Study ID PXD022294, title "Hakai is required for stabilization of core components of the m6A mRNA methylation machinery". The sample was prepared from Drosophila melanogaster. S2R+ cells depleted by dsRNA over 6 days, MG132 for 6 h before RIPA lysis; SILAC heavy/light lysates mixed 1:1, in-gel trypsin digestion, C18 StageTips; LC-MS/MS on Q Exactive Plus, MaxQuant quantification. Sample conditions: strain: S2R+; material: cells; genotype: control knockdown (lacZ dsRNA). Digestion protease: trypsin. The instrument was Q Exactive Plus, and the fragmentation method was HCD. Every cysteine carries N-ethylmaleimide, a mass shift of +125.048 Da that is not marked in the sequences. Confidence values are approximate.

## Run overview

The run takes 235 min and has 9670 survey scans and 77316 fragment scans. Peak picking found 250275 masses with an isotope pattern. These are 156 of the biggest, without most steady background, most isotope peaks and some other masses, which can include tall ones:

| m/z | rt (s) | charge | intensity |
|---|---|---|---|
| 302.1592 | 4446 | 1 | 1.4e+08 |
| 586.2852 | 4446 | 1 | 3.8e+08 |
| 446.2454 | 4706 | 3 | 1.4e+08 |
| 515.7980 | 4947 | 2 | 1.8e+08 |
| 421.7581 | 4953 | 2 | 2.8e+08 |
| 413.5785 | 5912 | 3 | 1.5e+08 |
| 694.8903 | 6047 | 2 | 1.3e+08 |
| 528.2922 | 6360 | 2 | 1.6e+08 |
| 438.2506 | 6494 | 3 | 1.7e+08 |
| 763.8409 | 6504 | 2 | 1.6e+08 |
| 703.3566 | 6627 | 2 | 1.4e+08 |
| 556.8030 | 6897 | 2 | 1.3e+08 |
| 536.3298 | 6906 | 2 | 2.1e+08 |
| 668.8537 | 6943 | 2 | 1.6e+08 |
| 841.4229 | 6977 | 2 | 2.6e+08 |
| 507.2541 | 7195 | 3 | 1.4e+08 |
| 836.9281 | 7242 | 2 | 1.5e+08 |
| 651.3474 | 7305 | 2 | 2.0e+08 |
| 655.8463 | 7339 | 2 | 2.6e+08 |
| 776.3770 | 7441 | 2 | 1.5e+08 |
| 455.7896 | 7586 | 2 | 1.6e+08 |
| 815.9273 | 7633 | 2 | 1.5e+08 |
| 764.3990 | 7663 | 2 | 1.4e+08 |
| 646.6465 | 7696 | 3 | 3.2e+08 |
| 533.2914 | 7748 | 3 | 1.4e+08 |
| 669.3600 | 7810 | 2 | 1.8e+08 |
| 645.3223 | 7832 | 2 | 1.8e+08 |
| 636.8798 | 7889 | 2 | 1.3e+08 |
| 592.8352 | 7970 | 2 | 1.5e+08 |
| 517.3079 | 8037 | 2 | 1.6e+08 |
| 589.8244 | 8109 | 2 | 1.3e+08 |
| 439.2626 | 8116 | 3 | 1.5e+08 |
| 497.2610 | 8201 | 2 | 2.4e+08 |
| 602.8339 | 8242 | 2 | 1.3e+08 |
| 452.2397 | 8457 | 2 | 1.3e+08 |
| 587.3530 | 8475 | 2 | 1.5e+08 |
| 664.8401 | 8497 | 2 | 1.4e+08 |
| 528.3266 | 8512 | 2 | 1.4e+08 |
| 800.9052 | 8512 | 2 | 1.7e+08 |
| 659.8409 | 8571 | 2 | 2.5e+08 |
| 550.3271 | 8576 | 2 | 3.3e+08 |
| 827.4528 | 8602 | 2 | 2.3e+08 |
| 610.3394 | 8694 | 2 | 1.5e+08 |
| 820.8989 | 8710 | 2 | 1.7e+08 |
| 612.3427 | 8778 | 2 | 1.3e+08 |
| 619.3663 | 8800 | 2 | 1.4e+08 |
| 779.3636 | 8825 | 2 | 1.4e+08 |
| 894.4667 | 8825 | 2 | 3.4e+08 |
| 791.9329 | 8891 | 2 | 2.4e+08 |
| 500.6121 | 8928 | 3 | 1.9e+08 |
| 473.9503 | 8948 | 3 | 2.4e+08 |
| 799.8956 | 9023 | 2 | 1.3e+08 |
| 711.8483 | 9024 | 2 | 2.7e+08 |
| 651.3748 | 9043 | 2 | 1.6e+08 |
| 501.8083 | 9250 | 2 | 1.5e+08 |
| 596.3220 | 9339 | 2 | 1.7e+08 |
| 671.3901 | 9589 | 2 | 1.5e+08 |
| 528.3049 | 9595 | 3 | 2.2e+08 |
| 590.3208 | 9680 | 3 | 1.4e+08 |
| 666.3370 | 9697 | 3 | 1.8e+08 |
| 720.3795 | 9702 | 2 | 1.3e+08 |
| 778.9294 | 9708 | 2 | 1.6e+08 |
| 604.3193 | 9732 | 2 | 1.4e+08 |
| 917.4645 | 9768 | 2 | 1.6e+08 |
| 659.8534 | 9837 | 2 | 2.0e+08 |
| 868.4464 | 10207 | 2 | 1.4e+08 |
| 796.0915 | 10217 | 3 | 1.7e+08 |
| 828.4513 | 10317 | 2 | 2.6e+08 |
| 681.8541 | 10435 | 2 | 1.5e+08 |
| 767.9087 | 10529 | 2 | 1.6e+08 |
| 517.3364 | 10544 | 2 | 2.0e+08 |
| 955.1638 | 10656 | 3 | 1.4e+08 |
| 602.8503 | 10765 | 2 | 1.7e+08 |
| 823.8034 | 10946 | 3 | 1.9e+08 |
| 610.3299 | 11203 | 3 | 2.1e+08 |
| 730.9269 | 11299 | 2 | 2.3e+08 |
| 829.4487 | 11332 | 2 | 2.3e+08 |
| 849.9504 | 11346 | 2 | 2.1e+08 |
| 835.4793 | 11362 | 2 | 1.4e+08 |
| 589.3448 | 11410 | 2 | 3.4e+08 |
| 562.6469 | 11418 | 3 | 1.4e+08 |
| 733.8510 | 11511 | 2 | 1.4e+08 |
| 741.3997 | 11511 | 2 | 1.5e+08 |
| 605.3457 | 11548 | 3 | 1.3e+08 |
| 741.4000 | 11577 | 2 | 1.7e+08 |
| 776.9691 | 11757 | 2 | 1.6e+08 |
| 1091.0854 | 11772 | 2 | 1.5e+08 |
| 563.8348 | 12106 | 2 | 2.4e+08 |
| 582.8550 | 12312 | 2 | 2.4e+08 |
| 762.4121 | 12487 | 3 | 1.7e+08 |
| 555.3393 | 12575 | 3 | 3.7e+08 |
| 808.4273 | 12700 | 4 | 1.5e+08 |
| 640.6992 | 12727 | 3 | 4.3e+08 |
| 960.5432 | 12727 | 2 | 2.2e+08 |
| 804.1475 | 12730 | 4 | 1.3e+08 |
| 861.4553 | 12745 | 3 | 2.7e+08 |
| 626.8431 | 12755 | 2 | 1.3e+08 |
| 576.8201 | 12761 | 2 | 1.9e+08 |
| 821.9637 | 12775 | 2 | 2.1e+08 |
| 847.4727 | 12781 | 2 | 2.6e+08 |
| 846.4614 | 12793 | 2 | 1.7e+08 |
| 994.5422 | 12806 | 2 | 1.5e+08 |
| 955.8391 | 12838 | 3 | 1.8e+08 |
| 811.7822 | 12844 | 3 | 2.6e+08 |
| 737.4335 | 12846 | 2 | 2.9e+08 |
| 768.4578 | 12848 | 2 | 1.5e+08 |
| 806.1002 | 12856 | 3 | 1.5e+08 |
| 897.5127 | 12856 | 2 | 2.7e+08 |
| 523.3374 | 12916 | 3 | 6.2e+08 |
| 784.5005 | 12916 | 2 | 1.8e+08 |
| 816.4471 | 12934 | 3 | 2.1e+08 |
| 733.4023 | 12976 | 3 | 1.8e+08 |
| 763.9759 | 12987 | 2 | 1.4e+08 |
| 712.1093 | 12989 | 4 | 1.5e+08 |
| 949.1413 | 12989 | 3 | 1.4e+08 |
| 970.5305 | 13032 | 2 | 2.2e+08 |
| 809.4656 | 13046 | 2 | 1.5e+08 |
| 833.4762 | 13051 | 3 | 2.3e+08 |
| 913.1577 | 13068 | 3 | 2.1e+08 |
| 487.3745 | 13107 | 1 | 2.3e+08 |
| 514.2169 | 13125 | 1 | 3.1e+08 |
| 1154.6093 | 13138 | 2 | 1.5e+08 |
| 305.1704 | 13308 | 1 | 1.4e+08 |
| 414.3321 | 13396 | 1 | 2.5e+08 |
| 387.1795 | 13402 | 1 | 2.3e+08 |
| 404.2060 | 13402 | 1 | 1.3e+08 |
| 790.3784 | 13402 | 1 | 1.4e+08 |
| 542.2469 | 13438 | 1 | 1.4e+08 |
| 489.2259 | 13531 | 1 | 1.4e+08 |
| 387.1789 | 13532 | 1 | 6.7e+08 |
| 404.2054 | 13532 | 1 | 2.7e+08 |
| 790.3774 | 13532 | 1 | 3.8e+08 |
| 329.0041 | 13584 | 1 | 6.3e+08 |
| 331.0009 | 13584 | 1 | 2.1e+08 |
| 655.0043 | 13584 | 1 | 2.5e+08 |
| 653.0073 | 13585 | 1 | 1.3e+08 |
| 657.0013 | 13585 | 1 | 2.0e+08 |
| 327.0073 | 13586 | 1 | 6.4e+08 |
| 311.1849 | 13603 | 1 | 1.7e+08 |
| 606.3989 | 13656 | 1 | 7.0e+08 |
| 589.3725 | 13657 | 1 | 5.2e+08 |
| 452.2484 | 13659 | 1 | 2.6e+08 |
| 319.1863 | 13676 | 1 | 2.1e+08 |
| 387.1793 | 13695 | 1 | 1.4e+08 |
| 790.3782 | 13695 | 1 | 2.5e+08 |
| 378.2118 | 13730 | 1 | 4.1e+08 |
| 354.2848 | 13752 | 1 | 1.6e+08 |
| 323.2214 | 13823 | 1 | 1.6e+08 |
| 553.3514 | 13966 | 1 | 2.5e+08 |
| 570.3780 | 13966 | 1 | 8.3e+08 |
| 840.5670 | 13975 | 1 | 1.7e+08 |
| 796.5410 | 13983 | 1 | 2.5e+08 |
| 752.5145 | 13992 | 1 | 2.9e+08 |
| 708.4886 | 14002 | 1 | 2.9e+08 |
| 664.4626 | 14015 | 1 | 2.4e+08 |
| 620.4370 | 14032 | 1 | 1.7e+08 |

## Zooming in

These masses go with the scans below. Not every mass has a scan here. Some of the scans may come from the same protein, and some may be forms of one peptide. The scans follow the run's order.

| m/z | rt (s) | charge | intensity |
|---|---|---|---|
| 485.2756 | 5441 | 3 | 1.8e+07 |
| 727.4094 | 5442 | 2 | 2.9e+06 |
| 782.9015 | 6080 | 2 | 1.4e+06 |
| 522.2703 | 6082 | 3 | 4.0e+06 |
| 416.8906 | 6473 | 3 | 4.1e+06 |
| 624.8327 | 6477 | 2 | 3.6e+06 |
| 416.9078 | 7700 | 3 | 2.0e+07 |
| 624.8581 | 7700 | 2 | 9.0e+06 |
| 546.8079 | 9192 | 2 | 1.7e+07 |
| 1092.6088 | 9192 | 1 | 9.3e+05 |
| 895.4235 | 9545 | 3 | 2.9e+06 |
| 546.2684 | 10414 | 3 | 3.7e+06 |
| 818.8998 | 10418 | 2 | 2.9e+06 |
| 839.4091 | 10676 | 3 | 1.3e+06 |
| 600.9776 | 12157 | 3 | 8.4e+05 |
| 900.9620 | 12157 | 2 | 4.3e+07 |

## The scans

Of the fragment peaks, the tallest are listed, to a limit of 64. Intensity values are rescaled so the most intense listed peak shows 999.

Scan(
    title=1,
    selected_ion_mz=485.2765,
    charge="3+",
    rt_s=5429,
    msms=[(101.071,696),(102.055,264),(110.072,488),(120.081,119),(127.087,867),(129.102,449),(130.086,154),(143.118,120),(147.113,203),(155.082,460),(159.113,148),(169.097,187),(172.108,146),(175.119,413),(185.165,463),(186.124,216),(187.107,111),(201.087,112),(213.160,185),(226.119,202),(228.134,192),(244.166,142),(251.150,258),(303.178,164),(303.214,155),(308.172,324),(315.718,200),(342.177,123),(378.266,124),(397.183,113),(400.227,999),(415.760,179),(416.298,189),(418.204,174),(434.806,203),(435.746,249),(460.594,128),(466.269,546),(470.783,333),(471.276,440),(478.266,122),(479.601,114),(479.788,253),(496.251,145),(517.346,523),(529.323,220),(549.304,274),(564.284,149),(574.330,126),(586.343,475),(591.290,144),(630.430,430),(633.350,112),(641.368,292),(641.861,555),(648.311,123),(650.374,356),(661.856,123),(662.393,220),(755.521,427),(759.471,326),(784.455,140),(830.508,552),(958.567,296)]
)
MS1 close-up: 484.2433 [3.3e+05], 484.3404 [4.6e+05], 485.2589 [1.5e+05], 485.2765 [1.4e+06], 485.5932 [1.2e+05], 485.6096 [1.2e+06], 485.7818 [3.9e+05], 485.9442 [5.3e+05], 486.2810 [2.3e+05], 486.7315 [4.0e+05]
Peptide candidates: {"GPQNVQAELTLKR": 0.99}
From: Phosphoribosylformylglycinamidine synthase (Pfas, P35421)
Fragment ions: 127.087 = a2, 101.071 = immonium Q, 641.861 = y11-NH3²⁺, 830.508 = y7, 466.269 = y12³⁺, 517.346 = y4, 586.343 = y10²⁺, 155.082 = b2, 471.276 = y8-NH3²⁺, 630.430 = y5, 175.119 = y1, 650.374 = y11²⁺, 470.783 = y8-H2O²⁺, 759.471 = y6, 958.567 = y8, 641.368 = y11-H2O²⁺, 102.055 = immonium E, 479.788 = y8²⁺, 529.323 = y9²⁺, 226.119 = internal-PQ, 315.718 = y5²⁺, 228.134 = internal-VQ, 416.298 = y3, 415.760 = y7²⁺, 303.214 = y2, 496.251 = b5, 342.177 = internal-QNV, 479.601 = parent-NH3³⁺, 397.183 = b4, 201.087 = internal-AE

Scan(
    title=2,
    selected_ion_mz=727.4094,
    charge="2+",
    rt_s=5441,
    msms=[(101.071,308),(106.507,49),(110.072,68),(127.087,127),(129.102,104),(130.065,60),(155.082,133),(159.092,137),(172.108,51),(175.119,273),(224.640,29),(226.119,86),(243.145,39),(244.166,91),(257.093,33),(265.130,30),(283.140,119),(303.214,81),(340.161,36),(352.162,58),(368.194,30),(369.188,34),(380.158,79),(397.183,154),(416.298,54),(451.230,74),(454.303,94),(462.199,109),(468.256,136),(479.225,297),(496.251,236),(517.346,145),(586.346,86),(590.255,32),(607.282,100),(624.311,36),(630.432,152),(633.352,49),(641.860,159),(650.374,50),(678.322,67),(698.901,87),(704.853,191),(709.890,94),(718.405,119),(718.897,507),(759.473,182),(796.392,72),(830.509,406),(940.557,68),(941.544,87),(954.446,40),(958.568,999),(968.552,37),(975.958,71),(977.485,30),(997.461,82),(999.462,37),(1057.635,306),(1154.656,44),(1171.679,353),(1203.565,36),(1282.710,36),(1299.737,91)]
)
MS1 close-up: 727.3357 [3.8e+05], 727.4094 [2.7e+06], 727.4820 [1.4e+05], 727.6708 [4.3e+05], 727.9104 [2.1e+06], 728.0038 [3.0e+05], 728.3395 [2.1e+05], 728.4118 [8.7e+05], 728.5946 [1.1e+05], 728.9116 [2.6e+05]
Same neutral mass as scan 1, at another charge and at about the same time. Shared peaks include scan 1's y3, y4, y5, y6, y7, y8, y10²⁺ and y11²⁺.
Peptide candidates: {"GPQNVQAELTLKR": 0.99}
From: Phosphoribosylformylglycinamidine synthase (Pfas, P35421)
Fragment ions: 958.568 = y8, 718.897 = parent-NH3²⁺, 830.509 = y7, 1171.679 = y10, 101.071 = immonium Q, 1057.635 = y9, 479.225 = b5-NH3, 175.119 = y1, 496.251 = b5, 759.473 = y6, 641.860 = y11-NH3²⁺, 397.183 = b4, 630.432 = y5, 517.346 = y4, 468.256 = a5, 155.082 = b2, 127.087 = a2, 718.405 = parent-H2O²⁺, 283.140 = b3, 607.282 = b6-NH3, 1299.737 = y11, 941.544 = y8-NH3, 698.901 = y12²⁺, 586.346 = y10²⁺, 226.119 = internal-PQ, 303.214 = y2, 380.158 = b4-NH3, 940.557 = y8-H2O, 678.322 = b7-NH3, 416.298 = y3, 650.374 = y11²⁺, 1154.656 = y10-NH3, 340.161 = internal-PQN, 1282.710 = y11-NH3, 624.311 = b6, 369.188 = a4, 265.130 = b3-H2O

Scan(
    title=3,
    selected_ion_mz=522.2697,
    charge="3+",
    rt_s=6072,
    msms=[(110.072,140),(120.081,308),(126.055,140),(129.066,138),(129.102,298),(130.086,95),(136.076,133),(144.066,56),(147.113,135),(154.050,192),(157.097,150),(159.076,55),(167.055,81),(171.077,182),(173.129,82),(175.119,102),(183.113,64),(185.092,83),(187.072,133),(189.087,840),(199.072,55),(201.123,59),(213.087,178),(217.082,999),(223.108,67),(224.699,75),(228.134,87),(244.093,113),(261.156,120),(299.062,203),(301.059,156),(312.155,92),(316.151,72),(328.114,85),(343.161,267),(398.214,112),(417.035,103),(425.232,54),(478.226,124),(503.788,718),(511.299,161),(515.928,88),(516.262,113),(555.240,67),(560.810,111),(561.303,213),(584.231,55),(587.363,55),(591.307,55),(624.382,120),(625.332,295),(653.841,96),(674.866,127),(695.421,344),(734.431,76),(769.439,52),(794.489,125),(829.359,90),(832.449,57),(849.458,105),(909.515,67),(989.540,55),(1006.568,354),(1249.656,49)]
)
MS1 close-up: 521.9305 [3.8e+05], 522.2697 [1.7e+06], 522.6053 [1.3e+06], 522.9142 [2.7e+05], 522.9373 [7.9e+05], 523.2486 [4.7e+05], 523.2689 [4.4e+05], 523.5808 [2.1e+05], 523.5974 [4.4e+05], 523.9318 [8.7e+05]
Peptide candidates: {"SEVGADPDVALLHNK": 0.99}
From: Phosphoribosylformylglycinamidine synthase (Pfas, P35421)
Fragment ions: 217.082 = b2, 189.087 = a2, 503.788 = y9²⁺, 1006.568 = y9, 695.421 = y6, 129.102 = y1-H2O, 625.332 = y12²⁺, 343.161 = internal-VGAD, 561.303 = y10²⁺, 213.087 = internal-DP, 511.299 = y4, 157.097 = internal-VG, 110.072 = immonium H, 129.066 = internal-GA, 147.113 = y1, 187.072 = internal-AD, 674.866 = y13²⁺, 794.489 = y7, 624.382 = y5, 261.156 = y2, 516.262 = parent-H2O³⁺, 244.093 = internal-GAD, 398.214 = y3, 130.086 = y1-NH3, 312.155 = internal-PDV, 228.134 = internal-VGA, 328.114 = internal-DPD, 185.092 = internal-DP-CO, 316.151 = b3, 909.515 = y8, 989.540 = y9-NH3, 199.072 = b2-H2O, 159.076 = internal-AD-CO, 1249.656 = y12

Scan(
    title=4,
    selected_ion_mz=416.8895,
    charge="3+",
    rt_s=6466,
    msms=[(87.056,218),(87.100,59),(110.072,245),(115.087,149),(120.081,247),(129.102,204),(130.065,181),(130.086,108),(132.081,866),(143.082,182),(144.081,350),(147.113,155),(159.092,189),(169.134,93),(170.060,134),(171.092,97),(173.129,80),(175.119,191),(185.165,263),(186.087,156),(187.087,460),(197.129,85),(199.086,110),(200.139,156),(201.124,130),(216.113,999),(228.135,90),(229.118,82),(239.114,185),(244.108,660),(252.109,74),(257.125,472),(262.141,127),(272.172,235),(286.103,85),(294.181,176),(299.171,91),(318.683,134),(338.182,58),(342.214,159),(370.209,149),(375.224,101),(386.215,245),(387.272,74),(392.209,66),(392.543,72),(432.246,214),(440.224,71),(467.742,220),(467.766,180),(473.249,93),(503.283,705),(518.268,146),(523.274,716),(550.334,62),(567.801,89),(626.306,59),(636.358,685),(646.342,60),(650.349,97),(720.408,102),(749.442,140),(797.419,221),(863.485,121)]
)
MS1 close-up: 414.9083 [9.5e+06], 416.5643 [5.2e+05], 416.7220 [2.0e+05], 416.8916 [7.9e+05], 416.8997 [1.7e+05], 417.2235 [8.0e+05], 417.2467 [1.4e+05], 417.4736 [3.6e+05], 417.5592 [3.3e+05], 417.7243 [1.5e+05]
Peptide candidates: {"GWAANILHNPR": 0.99}
From: Phosphoribosylformylglycinamidine synthase (Pfas, P35421)
Fragment ions: 216.113 = a2, 523.274 = y4, 503.283 = y9²⁺, 636.358 = y5, 244.108 = b2, 257.125 = internal-AAN, 386.215 = y3, 110.072 = immonium H, 272.172 = y2, 87.056 = immonium N, 432.246 = y7²⁺, 175.119 = y1, 159.092 = immonium W, 143.082 = internal-AA, 467.766 = y8²⁺, 186.087 = internal-AN, 200.139 = internal-NI-CO, 370.209 = internal-AANI, 115.087 = internal-AA-CO, 749.442 = y6, 318.683 = y5²⁺, 262.141 = y4²⁺, 863.485 = y7, 375.224 = y6²⁺, 299.171 = internal-ANI, 228.135 = internal-NI, 252.109 = internal-HN

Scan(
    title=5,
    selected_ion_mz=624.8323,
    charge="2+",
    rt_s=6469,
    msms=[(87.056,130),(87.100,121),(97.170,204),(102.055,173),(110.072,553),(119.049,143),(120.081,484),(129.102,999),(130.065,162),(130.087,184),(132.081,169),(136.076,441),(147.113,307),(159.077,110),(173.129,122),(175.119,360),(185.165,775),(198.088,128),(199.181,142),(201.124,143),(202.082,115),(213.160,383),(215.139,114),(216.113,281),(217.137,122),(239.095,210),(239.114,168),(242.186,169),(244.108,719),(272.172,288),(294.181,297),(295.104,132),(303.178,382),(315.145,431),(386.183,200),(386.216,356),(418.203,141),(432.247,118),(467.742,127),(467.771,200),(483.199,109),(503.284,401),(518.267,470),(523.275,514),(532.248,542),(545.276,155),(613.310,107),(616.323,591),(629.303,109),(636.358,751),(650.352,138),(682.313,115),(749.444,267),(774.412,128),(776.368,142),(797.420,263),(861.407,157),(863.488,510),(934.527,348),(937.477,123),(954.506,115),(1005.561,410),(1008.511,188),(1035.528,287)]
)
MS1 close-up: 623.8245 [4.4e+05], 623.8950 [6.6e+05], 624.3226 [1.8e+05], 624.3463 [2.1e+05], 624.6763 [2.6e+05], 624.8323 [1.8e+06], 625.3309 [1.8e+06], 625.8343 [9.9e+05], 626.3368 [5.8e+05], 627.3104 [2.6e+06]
Same neutral mass as scan 4, at another charge and at about the same time. Recurring here: that scan's y2, y3, y4, y5, y6, y7, y7²⁺ and y9²⁺.
Peptide candidates: {"GWAANILHNPR": 0.99}
From: Phosphoribosylformylglycinamidine synthase (Pfas, P35421)
Fragment ions: 636.358 = y5, 244.108 = b2, 616.323 = parent-NH3²⁺, 110.072 = immonium H, 523.275 = y4, 863.488 = y7, 315.145 = b3, 1005.561 = y9, 503.284 = y9²⁺, 175.119 = y1, 386.216 = y3, 934.527 = y8, 272.172 = y2, 216.113 = a2, 749.444 = y6, 386.183 = b4, 87.056 = immonium N, 432.247 = y7²⁺, 483.199 = b5-NH3, 613.310 = b6

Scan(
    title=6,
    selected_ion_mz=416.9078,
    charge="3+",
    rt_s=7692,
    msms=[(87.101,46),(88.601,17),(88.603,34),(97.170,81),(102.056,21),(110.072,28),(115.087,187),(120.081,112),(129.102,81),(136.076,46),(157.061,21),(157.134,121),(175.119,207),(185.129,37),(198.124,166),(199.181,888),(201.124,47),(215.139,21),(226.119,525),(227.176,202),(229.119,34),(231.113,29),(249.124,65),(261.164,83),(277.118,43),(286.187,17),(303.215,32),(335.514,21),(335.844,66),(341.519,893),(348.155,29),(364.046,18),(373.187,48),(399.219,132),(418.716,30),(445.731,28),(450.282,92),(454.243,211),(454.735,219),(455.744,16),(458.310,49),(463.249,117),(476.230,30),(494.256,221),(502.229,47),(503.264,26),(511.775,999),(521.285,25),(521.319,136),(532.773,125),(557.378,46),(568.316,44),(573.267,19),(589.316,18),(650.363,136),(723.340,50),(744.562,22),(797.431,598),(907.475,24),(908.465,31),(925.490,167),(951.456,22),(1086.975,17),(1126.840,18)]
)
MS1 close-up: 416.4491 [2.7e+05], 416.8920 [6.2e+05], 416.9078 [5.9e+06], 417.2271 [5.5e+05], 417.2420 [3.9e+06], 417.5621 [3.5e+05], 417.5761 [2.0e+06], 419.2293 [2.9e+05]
Peptide candidates: {"LLPQFEAFKR": 0.99}
From: Phosphoribosylformylglycinamidine synthase (Pfas, P35421)
Fragment ions: 511.775 = y8²⁺, 341.519 = y8³⁺, 199.181 = a2, 797.431 = y6, 226.119 = internal-PQ, 454.735 = y7-NH3²⁺, 454.243 = y7-H2O²⁺, 175.119 = y1, 227.176 = b2, 925.490 = y7, 198.124 = internal-PQ-CO, 650.363 = y5, 521.319 = y4, 399.219 = y6²⁺, 463.249 = y7²⁺, 120.081 = immonium F, 450.282 = y3, 261.164 = y4²⁺, 249.124 = internal-FE-CO, 373.187 = internal-PQF, 502.229 = internal-PQFE, 568.316 = y9²⁺, 277.118 = internal-FE, 303.215 = y2, 908.465 = y7-NH3, 348.155 = internal-FEA, 503.264 = y8-NH3²⁺, 907.475 = y7-H2O, 102.056 = immonium E, 573.267 = internal-PQFEA, 286.187 = y2-NH3

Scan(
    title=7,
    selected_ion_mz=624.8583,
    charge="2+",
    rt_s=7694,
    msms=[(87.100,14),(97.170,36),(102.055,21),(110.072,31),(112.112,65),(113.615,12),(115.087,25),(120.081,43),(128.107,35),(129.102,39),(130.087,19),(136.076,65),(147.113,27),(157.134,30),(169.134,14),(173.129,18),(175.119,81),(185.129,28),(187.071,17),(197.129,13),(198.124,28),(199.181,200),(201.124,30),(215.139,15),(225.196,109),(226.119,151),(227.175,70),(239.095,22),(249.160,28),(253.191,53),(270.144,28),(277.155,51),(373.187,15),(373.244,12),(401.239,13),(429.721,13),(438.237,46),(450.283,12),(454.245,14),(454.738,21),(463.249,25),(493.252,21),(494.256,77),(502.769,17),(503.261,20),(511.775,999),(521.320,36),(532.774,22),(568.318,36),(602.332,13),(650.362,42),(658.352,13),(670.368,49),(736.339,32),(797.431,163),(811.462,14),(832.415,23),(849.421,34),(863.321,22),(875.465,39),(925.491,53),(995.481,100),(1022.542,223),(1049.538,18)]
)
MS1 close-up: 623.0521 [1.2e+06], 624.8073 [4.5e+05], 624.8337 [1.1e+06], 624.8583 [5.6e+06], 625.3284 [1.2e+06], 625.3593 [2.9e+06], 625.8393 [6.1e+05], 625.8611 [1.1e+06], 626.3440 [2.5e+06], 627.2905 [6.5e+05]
Same neutral mass as scan 6, in a different charge state and at about the same time. Recurring here: scan 6's y3, y4, y5, y6, y7, y7²⁺, y8²⁺ and y9²⁺.
Peptide candidates: {"LLPQFEAFKR": 0.99}
From: Phosphoribosylformylglycinamidine synthase (Pfas, P35421)
Fragment ions: 511.775 = y8²⁺, 1022.542 = y8, 199.181 = a2, 797.431 = y6, 226.119 = internal-PQ, 175.119 = y1, 227.175 = b2, 925.491 = y7, 120.081 = immonium F, 650.362 = y5, 568.318 = y9²⁺, 521.320 = y4, 198.124 = internal-PQ-CO, 463.249 = y7²⁺, 454.738 = y7-NH3²⁺, 102.055 = immonium E, 503.261 = y8-NH3²⁺, 502.769 = y8-H2O²⁺, 373.187 = internal-PQF, 454.245 = y7-H2O²⁺, 450.283 = y3

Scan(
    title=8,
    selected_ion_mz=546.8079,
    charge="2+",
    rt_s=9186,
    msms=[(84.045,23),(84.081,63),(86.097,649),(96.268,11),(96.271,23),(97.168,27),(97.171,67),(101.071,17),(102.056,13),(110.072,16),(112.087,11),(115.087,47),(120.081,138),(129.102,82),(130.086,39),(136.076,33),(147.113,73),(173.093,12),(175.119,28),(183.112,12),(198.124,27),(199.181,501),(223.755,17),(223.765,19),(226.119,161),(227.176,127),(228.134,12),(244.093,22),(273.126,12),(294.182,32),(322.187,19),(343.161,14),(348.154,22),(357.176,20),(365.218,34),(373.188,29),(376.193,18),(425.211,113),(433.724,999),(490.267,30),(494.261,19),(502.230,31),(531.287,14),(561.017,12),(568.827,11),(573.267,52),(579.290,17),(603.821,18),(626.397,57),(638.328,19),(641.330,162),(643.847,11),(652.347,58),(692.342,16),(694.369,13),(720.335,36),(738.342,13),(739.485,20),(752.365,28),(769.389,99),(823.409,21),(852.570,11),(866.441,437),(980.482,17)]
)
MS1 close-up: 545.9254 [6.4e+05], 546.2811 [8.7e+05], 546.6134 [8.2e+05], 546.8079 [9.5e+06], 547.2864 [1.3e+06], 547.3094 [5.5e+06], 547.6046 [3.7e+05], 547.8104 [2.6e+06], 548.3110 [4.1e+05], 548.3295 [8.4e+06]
Against scan 6, this peptide measures about 156.10 Da lighter. Shared peaks include scan 6's b2. Moved by the same mass: that scan's y2 to 147.113 (y1 here), y3 to 294.182 (y2 here), y4 to 365.218 (y3 here), y5 to 494.261 (y4 here), y6 to 641.330 (y5 here).
Peptide candidates: {"LLPQFEAFK": 0.99}
From: Phosphoribosylformylglycinamidine synthase (Pfas, P35421)
Fragment ions: 433.724 = y7²⁺, 86.097 = immonium L/I, 199.181 = a2, 866.441 = y7, 641.330 = y5, 226.119 = internal-PQ, 120.081 = immonium F, 227.176 = b2, 425.211 = y7-NH3²⁺, 769.389 = y6, 129.102 = y1-H2O, 147.113 = y1, 84.081 = immonium K-NH3, 573.267 = internal-PQFEA, 130.086 = y1-NH3, 720.335 = internal-PQFEAF, 365.218 = y3, 294.182 = y2, 502.230 = internal-PQFE, 490.267 = y8²⁺, 373.188 = internal-PQF, 752.365 = y6-NH3, 198.124 = internal-PQ-CO, 84.045 = immonium E-H2O, 348.154 = internal-FEA, 494.261 = y4, 376.193 = y6-H2O²⁺, 101.071 = immonium Q, 102.056 = immonium E

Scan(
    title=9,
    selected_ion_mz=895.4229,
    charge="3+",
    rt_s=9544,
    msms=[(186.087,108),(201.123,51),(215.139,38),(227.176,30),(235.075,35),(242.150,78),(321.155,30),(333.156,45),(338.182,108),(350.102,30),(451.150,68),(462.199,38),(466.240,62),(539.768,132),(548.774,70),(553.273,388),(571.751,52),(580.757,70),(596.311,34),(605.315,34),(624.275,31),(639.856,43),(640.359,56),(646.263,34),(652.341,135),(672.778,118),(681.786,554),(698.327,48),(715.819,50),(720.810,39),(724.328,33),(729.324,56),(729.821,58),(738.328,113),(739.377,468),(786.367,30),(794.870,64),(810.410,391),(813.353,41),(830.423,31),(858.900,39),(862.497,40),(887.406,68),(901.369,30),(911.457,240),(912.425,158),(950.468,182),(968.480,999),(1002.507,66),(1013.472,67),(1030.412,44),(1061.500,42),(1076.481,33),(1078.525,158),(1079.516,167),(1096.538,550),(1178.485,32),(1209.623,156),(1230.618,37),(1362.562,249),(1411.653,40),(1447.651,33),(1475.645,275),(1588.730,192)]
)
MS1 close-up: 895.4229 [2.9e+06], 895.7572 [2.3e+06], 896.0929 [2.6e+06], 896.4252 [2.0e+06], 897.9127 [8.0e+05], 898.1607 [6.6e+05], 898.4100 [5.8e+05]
Peptide candidates: {"ANFEVHDVTM(ox)SDLLQGTASVSQYR": 0.99}
From: Phosphoribosylformylglycinamidine synthase (Pfas, P35421)
Fragment ions: 968.480 = y9, 681.786 = b12²⁺, 1096.538 = y10, 739.377 = y6, 810.410 = y7, 553.273 = y4, 1475.645 = b13, 1362.562 = b12, 911.457 = y8, 1588.730 = b14, 950.468 = y9-H2O, 1079.516 = y10-NH3, 1078.525 = y10-H2O, 912.425 = b8, 1209.623 = y11, 652.341 = y5, 539.768 = y10-H2O²⁺, 672.778 = b12-H2O²⁺, 738.328 = b13²⁺, 338.182 = y2, 186.087 = b2, 242.150 = internal-LQ, 580.757 = b10²⁺, 548.774 = y10²⁺, 887.406 = b16²⁺, 451.150 = internal-TM(ox)SD, 1013.472 = b9, 794.870 = b14²⁺, 466.240 = y3, 729.821 = b13-NH3²⁺, 729.324 = b13-H2O²⁺, 571.751 = b10-H2O²⁺, 201.123 = internal-VT, 698.327 = b6, 333.156 = b3, 813.353 = b7, 1411.653 = b13-CH4SO, 858.900 = b15²⁺, 462.199 = b4, 235.075 = internal-M(ox)S, 605.315 = y11²⁺, 596.311 = y11-H2O²⁺, 1447.651 = a13, 624.275 = b11²⁺, 350.102 = internal-M(ox)SD, 227.176 = internal-LL, 321.155 = y2-NH3

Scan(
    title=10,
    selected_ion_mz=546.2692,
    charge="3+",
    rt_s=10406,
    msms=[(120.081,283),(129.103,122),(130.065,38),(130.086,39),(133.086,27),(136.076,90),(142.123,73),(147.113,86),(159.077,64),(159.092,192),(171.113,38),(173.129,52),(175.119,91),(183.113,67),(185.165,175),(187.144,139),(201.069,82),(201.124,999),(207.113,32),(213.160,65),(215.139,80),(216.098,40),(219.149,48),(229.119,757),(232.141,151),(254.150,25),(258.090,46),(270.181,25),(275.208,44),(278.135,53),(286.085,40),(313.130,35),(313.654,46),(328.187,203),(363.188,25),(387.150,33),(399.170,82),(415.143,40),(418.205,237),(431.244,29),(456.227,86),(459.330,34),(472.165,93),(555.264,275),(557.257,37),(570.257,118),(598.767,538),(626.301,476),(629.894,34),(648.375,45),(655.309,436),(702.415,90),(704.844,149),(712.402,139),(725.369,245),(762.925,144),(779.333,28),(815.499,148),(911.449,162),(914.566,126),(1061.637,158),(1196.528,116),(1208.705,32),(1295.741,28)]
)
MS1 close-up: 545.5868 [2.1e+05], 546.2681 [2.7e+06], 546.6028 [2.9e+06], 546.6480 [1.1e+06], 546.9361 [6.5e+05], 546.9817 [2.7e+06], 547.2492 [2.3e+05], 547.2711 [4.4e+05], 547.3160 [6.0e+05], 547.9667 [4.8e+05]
Peptide candidates: {"DLVLGCWVAHGEGR": 0.99}
From: Phosphoribosylformylglycinamidine synthase (Pfas, P35421)
Fragment ions: 201.124 = a2, 229.119 = b2, 598.767 = y10²⁺, 626.301 = y6, 655.309 = y11²⁺, 555.264 = y5, 725.369 = y7, 418.205 = y4, 328.187 = b3, 159.092 = immonium W, 185.165 = internal-LV-CO, 911.449 = y8, 232.141 = y2, 704.844 = y12²⁺, 570.257 = y9²⁺, 1196.528 = y10, 472.165 = internal-GCW, 175.119 = y1, 456.227 = y8²⁺, 399.170 = internal-LGC, 213.160 = internal-LV, 278.135 = y5²⁺, 313.654 = y6²⁺, 258.090 = internal-GC-CO, 415.143 = internal-CW, 286.085 = internal-GC, 171.113 = internal-LG, 387.150 = internal-CW-CO, 270.181 = internal-VLG, 363.188 = y7²⁺

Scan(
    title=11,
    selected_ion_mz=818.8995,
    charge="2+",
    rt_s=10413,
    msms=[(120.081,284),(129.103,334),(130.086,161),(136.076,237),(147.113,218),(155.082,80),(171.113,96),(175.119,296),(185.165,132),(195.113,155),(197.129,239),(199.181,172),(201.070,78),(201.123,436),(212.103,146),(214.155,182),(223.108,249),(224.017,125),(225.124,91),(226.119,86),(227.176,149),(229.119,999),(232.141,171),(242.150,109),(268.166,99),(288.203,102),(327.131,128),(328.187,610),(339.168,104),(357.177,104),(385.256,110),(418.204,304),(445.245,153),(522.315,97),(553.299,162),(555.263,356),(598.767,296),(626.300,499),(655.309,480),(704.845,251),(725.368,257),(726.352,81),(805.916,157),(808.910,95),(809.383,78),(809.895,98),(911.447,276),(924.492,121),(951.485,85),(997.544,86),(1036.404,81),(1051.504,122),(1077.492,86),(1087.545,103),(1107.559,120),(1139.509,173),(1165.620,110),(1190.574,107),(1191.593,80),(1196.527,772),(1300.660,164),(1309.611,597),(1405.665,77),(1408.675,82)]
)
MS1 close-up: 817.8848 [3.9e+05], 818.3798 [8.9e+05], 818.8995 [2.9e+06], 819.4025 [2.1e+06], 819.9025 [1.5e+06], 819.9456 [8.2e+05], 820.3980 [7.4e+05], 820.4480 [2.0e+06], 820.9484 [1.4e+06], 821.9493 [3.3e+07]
Same neutral mass as scan 10, in a different charge state and at about the same time. Recurring here: scan 10's y5, y6, y7, y8, y10, y10²⁺, y11²⁺ and y12²⁺.
Peptide candidates: {"DLVLGCWVAHGEGR": 0.99}
From: Phosphoribosylformylglycinamidine synthase (Pfas, P35421)
Fragment ions: 229.119 = b2, 1196.527 = y10, 328.187 = b3, 1309.611 = y11, 626.300 = y6, 655.309 = y11²⁺, 201.123 = a2, 555.263 = y5, 418.204 = y4, 175.119 = y1, 598.767 = y10²⁺, 911.447 = y8, 725.368 = y7, 704.845 = y12²⁺, 1139.509 = y9, 232.141 = y2, 809.895 = parent-H2O²⁺, 171.113 = internal-LG, 1408.675 = y12, 726.352 = b6, 1405.665 = b12

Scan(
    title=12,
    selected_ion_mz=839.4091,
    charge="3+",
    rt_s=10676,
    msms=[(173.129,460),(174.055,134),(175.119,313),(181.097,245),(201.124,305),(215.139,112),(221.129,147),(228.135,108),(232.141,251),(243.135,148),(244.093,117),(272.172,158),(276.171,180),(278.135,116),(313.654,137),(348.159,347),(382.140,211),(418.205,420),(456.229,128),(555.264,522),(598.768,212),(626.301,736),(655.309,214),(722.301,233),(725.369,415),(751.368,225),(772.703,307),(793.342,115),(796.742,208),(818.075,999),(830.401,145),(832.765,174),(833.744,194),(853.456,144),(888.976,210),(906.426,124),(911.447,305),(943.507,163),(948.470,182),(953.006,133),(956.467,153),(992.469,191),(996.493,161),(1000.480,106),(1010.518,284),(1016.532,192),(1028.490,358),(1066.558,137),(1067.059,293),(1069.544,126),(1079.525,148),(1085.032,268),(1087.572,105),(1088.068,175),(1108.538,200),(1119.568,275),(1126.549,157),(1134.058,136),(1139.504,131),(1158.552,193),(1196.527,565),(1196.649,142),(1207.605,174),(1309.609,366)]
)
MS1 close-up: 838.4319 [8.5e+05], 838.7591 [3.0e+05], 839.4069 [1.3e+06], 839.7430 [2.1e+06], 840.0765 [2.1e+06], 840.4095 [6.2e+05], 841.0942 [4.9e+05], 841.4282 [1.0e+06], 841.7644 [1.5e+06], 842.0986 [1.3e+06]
Relative to scan 10, the neutral mass is about 879.42 Da heavier. Shared peaks include scan 10's y6, y6²⁺, y7, y8, y8²⁺, y10, y10²⁺ and y11²⁺. Shifted by that mass: that scan's b2 to 1108.538 (b10 here), b3 to 1207.605 (b11 here).
Peptide candidates: {"SIM(ox)LGSM(ox)KDLVLGCWVAHGEGR": 0.99}
From: Phosphoribosylformylglycinamidine synthase (Pfas, P35421)
Fragment ions: 818.075 = parent-CH4SO³⁺, 626.301 = y6, 1196.527 = y10, 555.264 = y5, 173.129 = a2, 418.205 = y4, 725.369 = y7, 1309.609 = y11, 1028.490 = y18²⁺, 348.159 = b3, 175.119 = y1, 772.703 = y20³⁺, 911.447 = y8, 201.124 = b2, 1085.032 = y19²⁺, 232.141 = y2, 181.097 = y3²⁺, 655.309 = y11²⁺, 598.768 = y10²⁺, 1108.538 = b10, 1158.552 = y20²⁺, 1207.605 = b11, 996.493 = y18-CH4SO²⁺, 1126.549 = y20-CH4SO²⁺, 956.467 = y16²⁺, 313.654 = y6²⁺, 1139.504 = y9, 456.229 = y8²⁺, 244.093 = internal-GEG, 278.135 = y5²⁺

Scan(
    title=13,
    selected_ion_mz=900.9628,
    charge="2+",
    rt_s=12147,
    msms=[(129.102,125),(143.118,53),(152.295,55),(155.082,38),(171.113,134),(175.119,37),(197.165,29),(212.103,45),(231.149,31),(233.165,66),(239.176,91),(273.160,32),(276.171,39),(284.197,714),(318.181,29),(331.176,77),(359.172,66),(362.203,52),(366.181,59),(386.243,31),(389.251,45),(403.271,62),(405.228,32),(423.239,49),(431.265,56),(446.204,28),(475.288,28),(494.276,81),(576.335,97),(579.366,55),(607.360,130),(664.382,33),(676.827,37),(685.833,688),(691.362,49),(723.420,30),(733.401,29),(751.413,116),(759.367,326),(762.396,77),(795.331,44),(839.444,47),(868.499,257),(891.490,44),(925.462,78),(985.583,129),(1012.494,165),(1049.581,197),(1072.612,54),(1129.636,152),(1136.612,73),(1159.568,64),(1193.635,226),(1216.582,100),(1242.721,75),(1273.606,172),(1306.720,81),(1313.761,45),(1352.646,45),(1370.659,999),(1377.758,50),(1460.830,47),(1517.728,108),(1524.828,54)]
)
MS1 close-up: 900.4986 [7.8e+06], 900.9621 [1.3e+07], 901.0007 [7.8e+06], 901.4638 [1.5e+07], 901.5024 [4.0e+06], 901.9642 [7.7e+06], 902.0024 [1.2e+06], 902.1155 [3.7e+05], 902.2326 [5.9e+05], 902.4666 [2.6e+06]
Peptide candidates: {"GLIFPGGFSYADTLGSAK": 0.99}
From: Phosphoribosylformylglycinamidine synthase (Pfas, P35421)
Fragment ions: 1370.659 = y14, 284.197 = b3, 685.833 = y14²⁺, 759.367 = y15²⁺, 1273.606 = y13, 1012.494 = y10, 171.113 = b2, 129.102 = y1-H2O, 1517.728 = y15, 1216.582 = y12, 576.335 = y6, 925.462 = y9, 762.396 = y8, 359.172 = internal-FPGG, 1159.568 = y11, 403.271 = a4, 431.265 = b4, 143.118 = a2, 362.203 = y4, 691.362 = y7, 1352.646 = y14-H2O, 212.103 = internal-PGG, 155.082 = internal-PG, 676.827 = y14-H2O²⁺, 475.288 = y5, 446.204 = internal-PGGFS

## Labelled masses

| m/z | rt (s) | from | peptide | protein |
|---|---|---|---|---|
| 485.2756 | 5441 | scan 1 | GPQNVQAELTLKR | Pfas |
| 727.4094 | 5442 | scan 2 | GPQNVQAELTLKR | Pfas |
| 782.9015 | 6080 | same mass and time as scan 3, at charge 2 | SEVGADPDVALLHNK | Pfas |
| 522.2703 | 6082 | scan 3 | SEVGADPDVALLHNK | Pfas |
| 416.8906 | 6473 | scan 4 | GWAANILHNPR | Pfas |
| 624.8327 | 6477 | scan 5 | GWAANILHNPR | Pfas |
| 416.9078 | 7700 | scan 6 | LLPQFEAFKR | Pfas |
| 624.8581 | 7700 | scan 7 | LLPQFEAFKR | Pfas |
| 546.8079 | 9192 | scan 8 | LLPQFEAFK | Pfas |
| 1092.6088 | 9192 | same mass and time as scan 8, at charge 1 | LLPQFEAFK | Pfas |
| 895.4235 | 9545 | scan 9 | ANFEVHDVTM(ox)SDLLQGTASVSQYR | Pfas |
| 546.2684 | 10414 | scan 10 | DLVLGCWVAHGEGR | Pfas |
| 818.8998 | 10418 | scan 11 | DLVLGCWVAHGEGR | Pfas |
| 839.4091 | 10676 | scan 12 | SIM(ox)LGSM(ox)KDLVLGCWVAHGEGR | Pfas |
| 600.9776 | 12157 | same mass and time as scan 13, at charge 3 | GLIFPGGFSYADTLGSAK | Pfas |
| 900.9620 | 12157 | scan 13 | GLIFPGGFSYADTLGSAK | Pfas |

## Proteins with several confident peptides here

- Scans 1, 2, 3, 4, 5, 6, 7, 8, 9, 10, 11, 12 and 13: 9 peptides of Phosphoribosylformylglycinamidine synthase (Pfas, P35421). These scans cover residues 1068-1080, 1108-1170, 1197-1211 and 1229-1250 of its 1354 residues.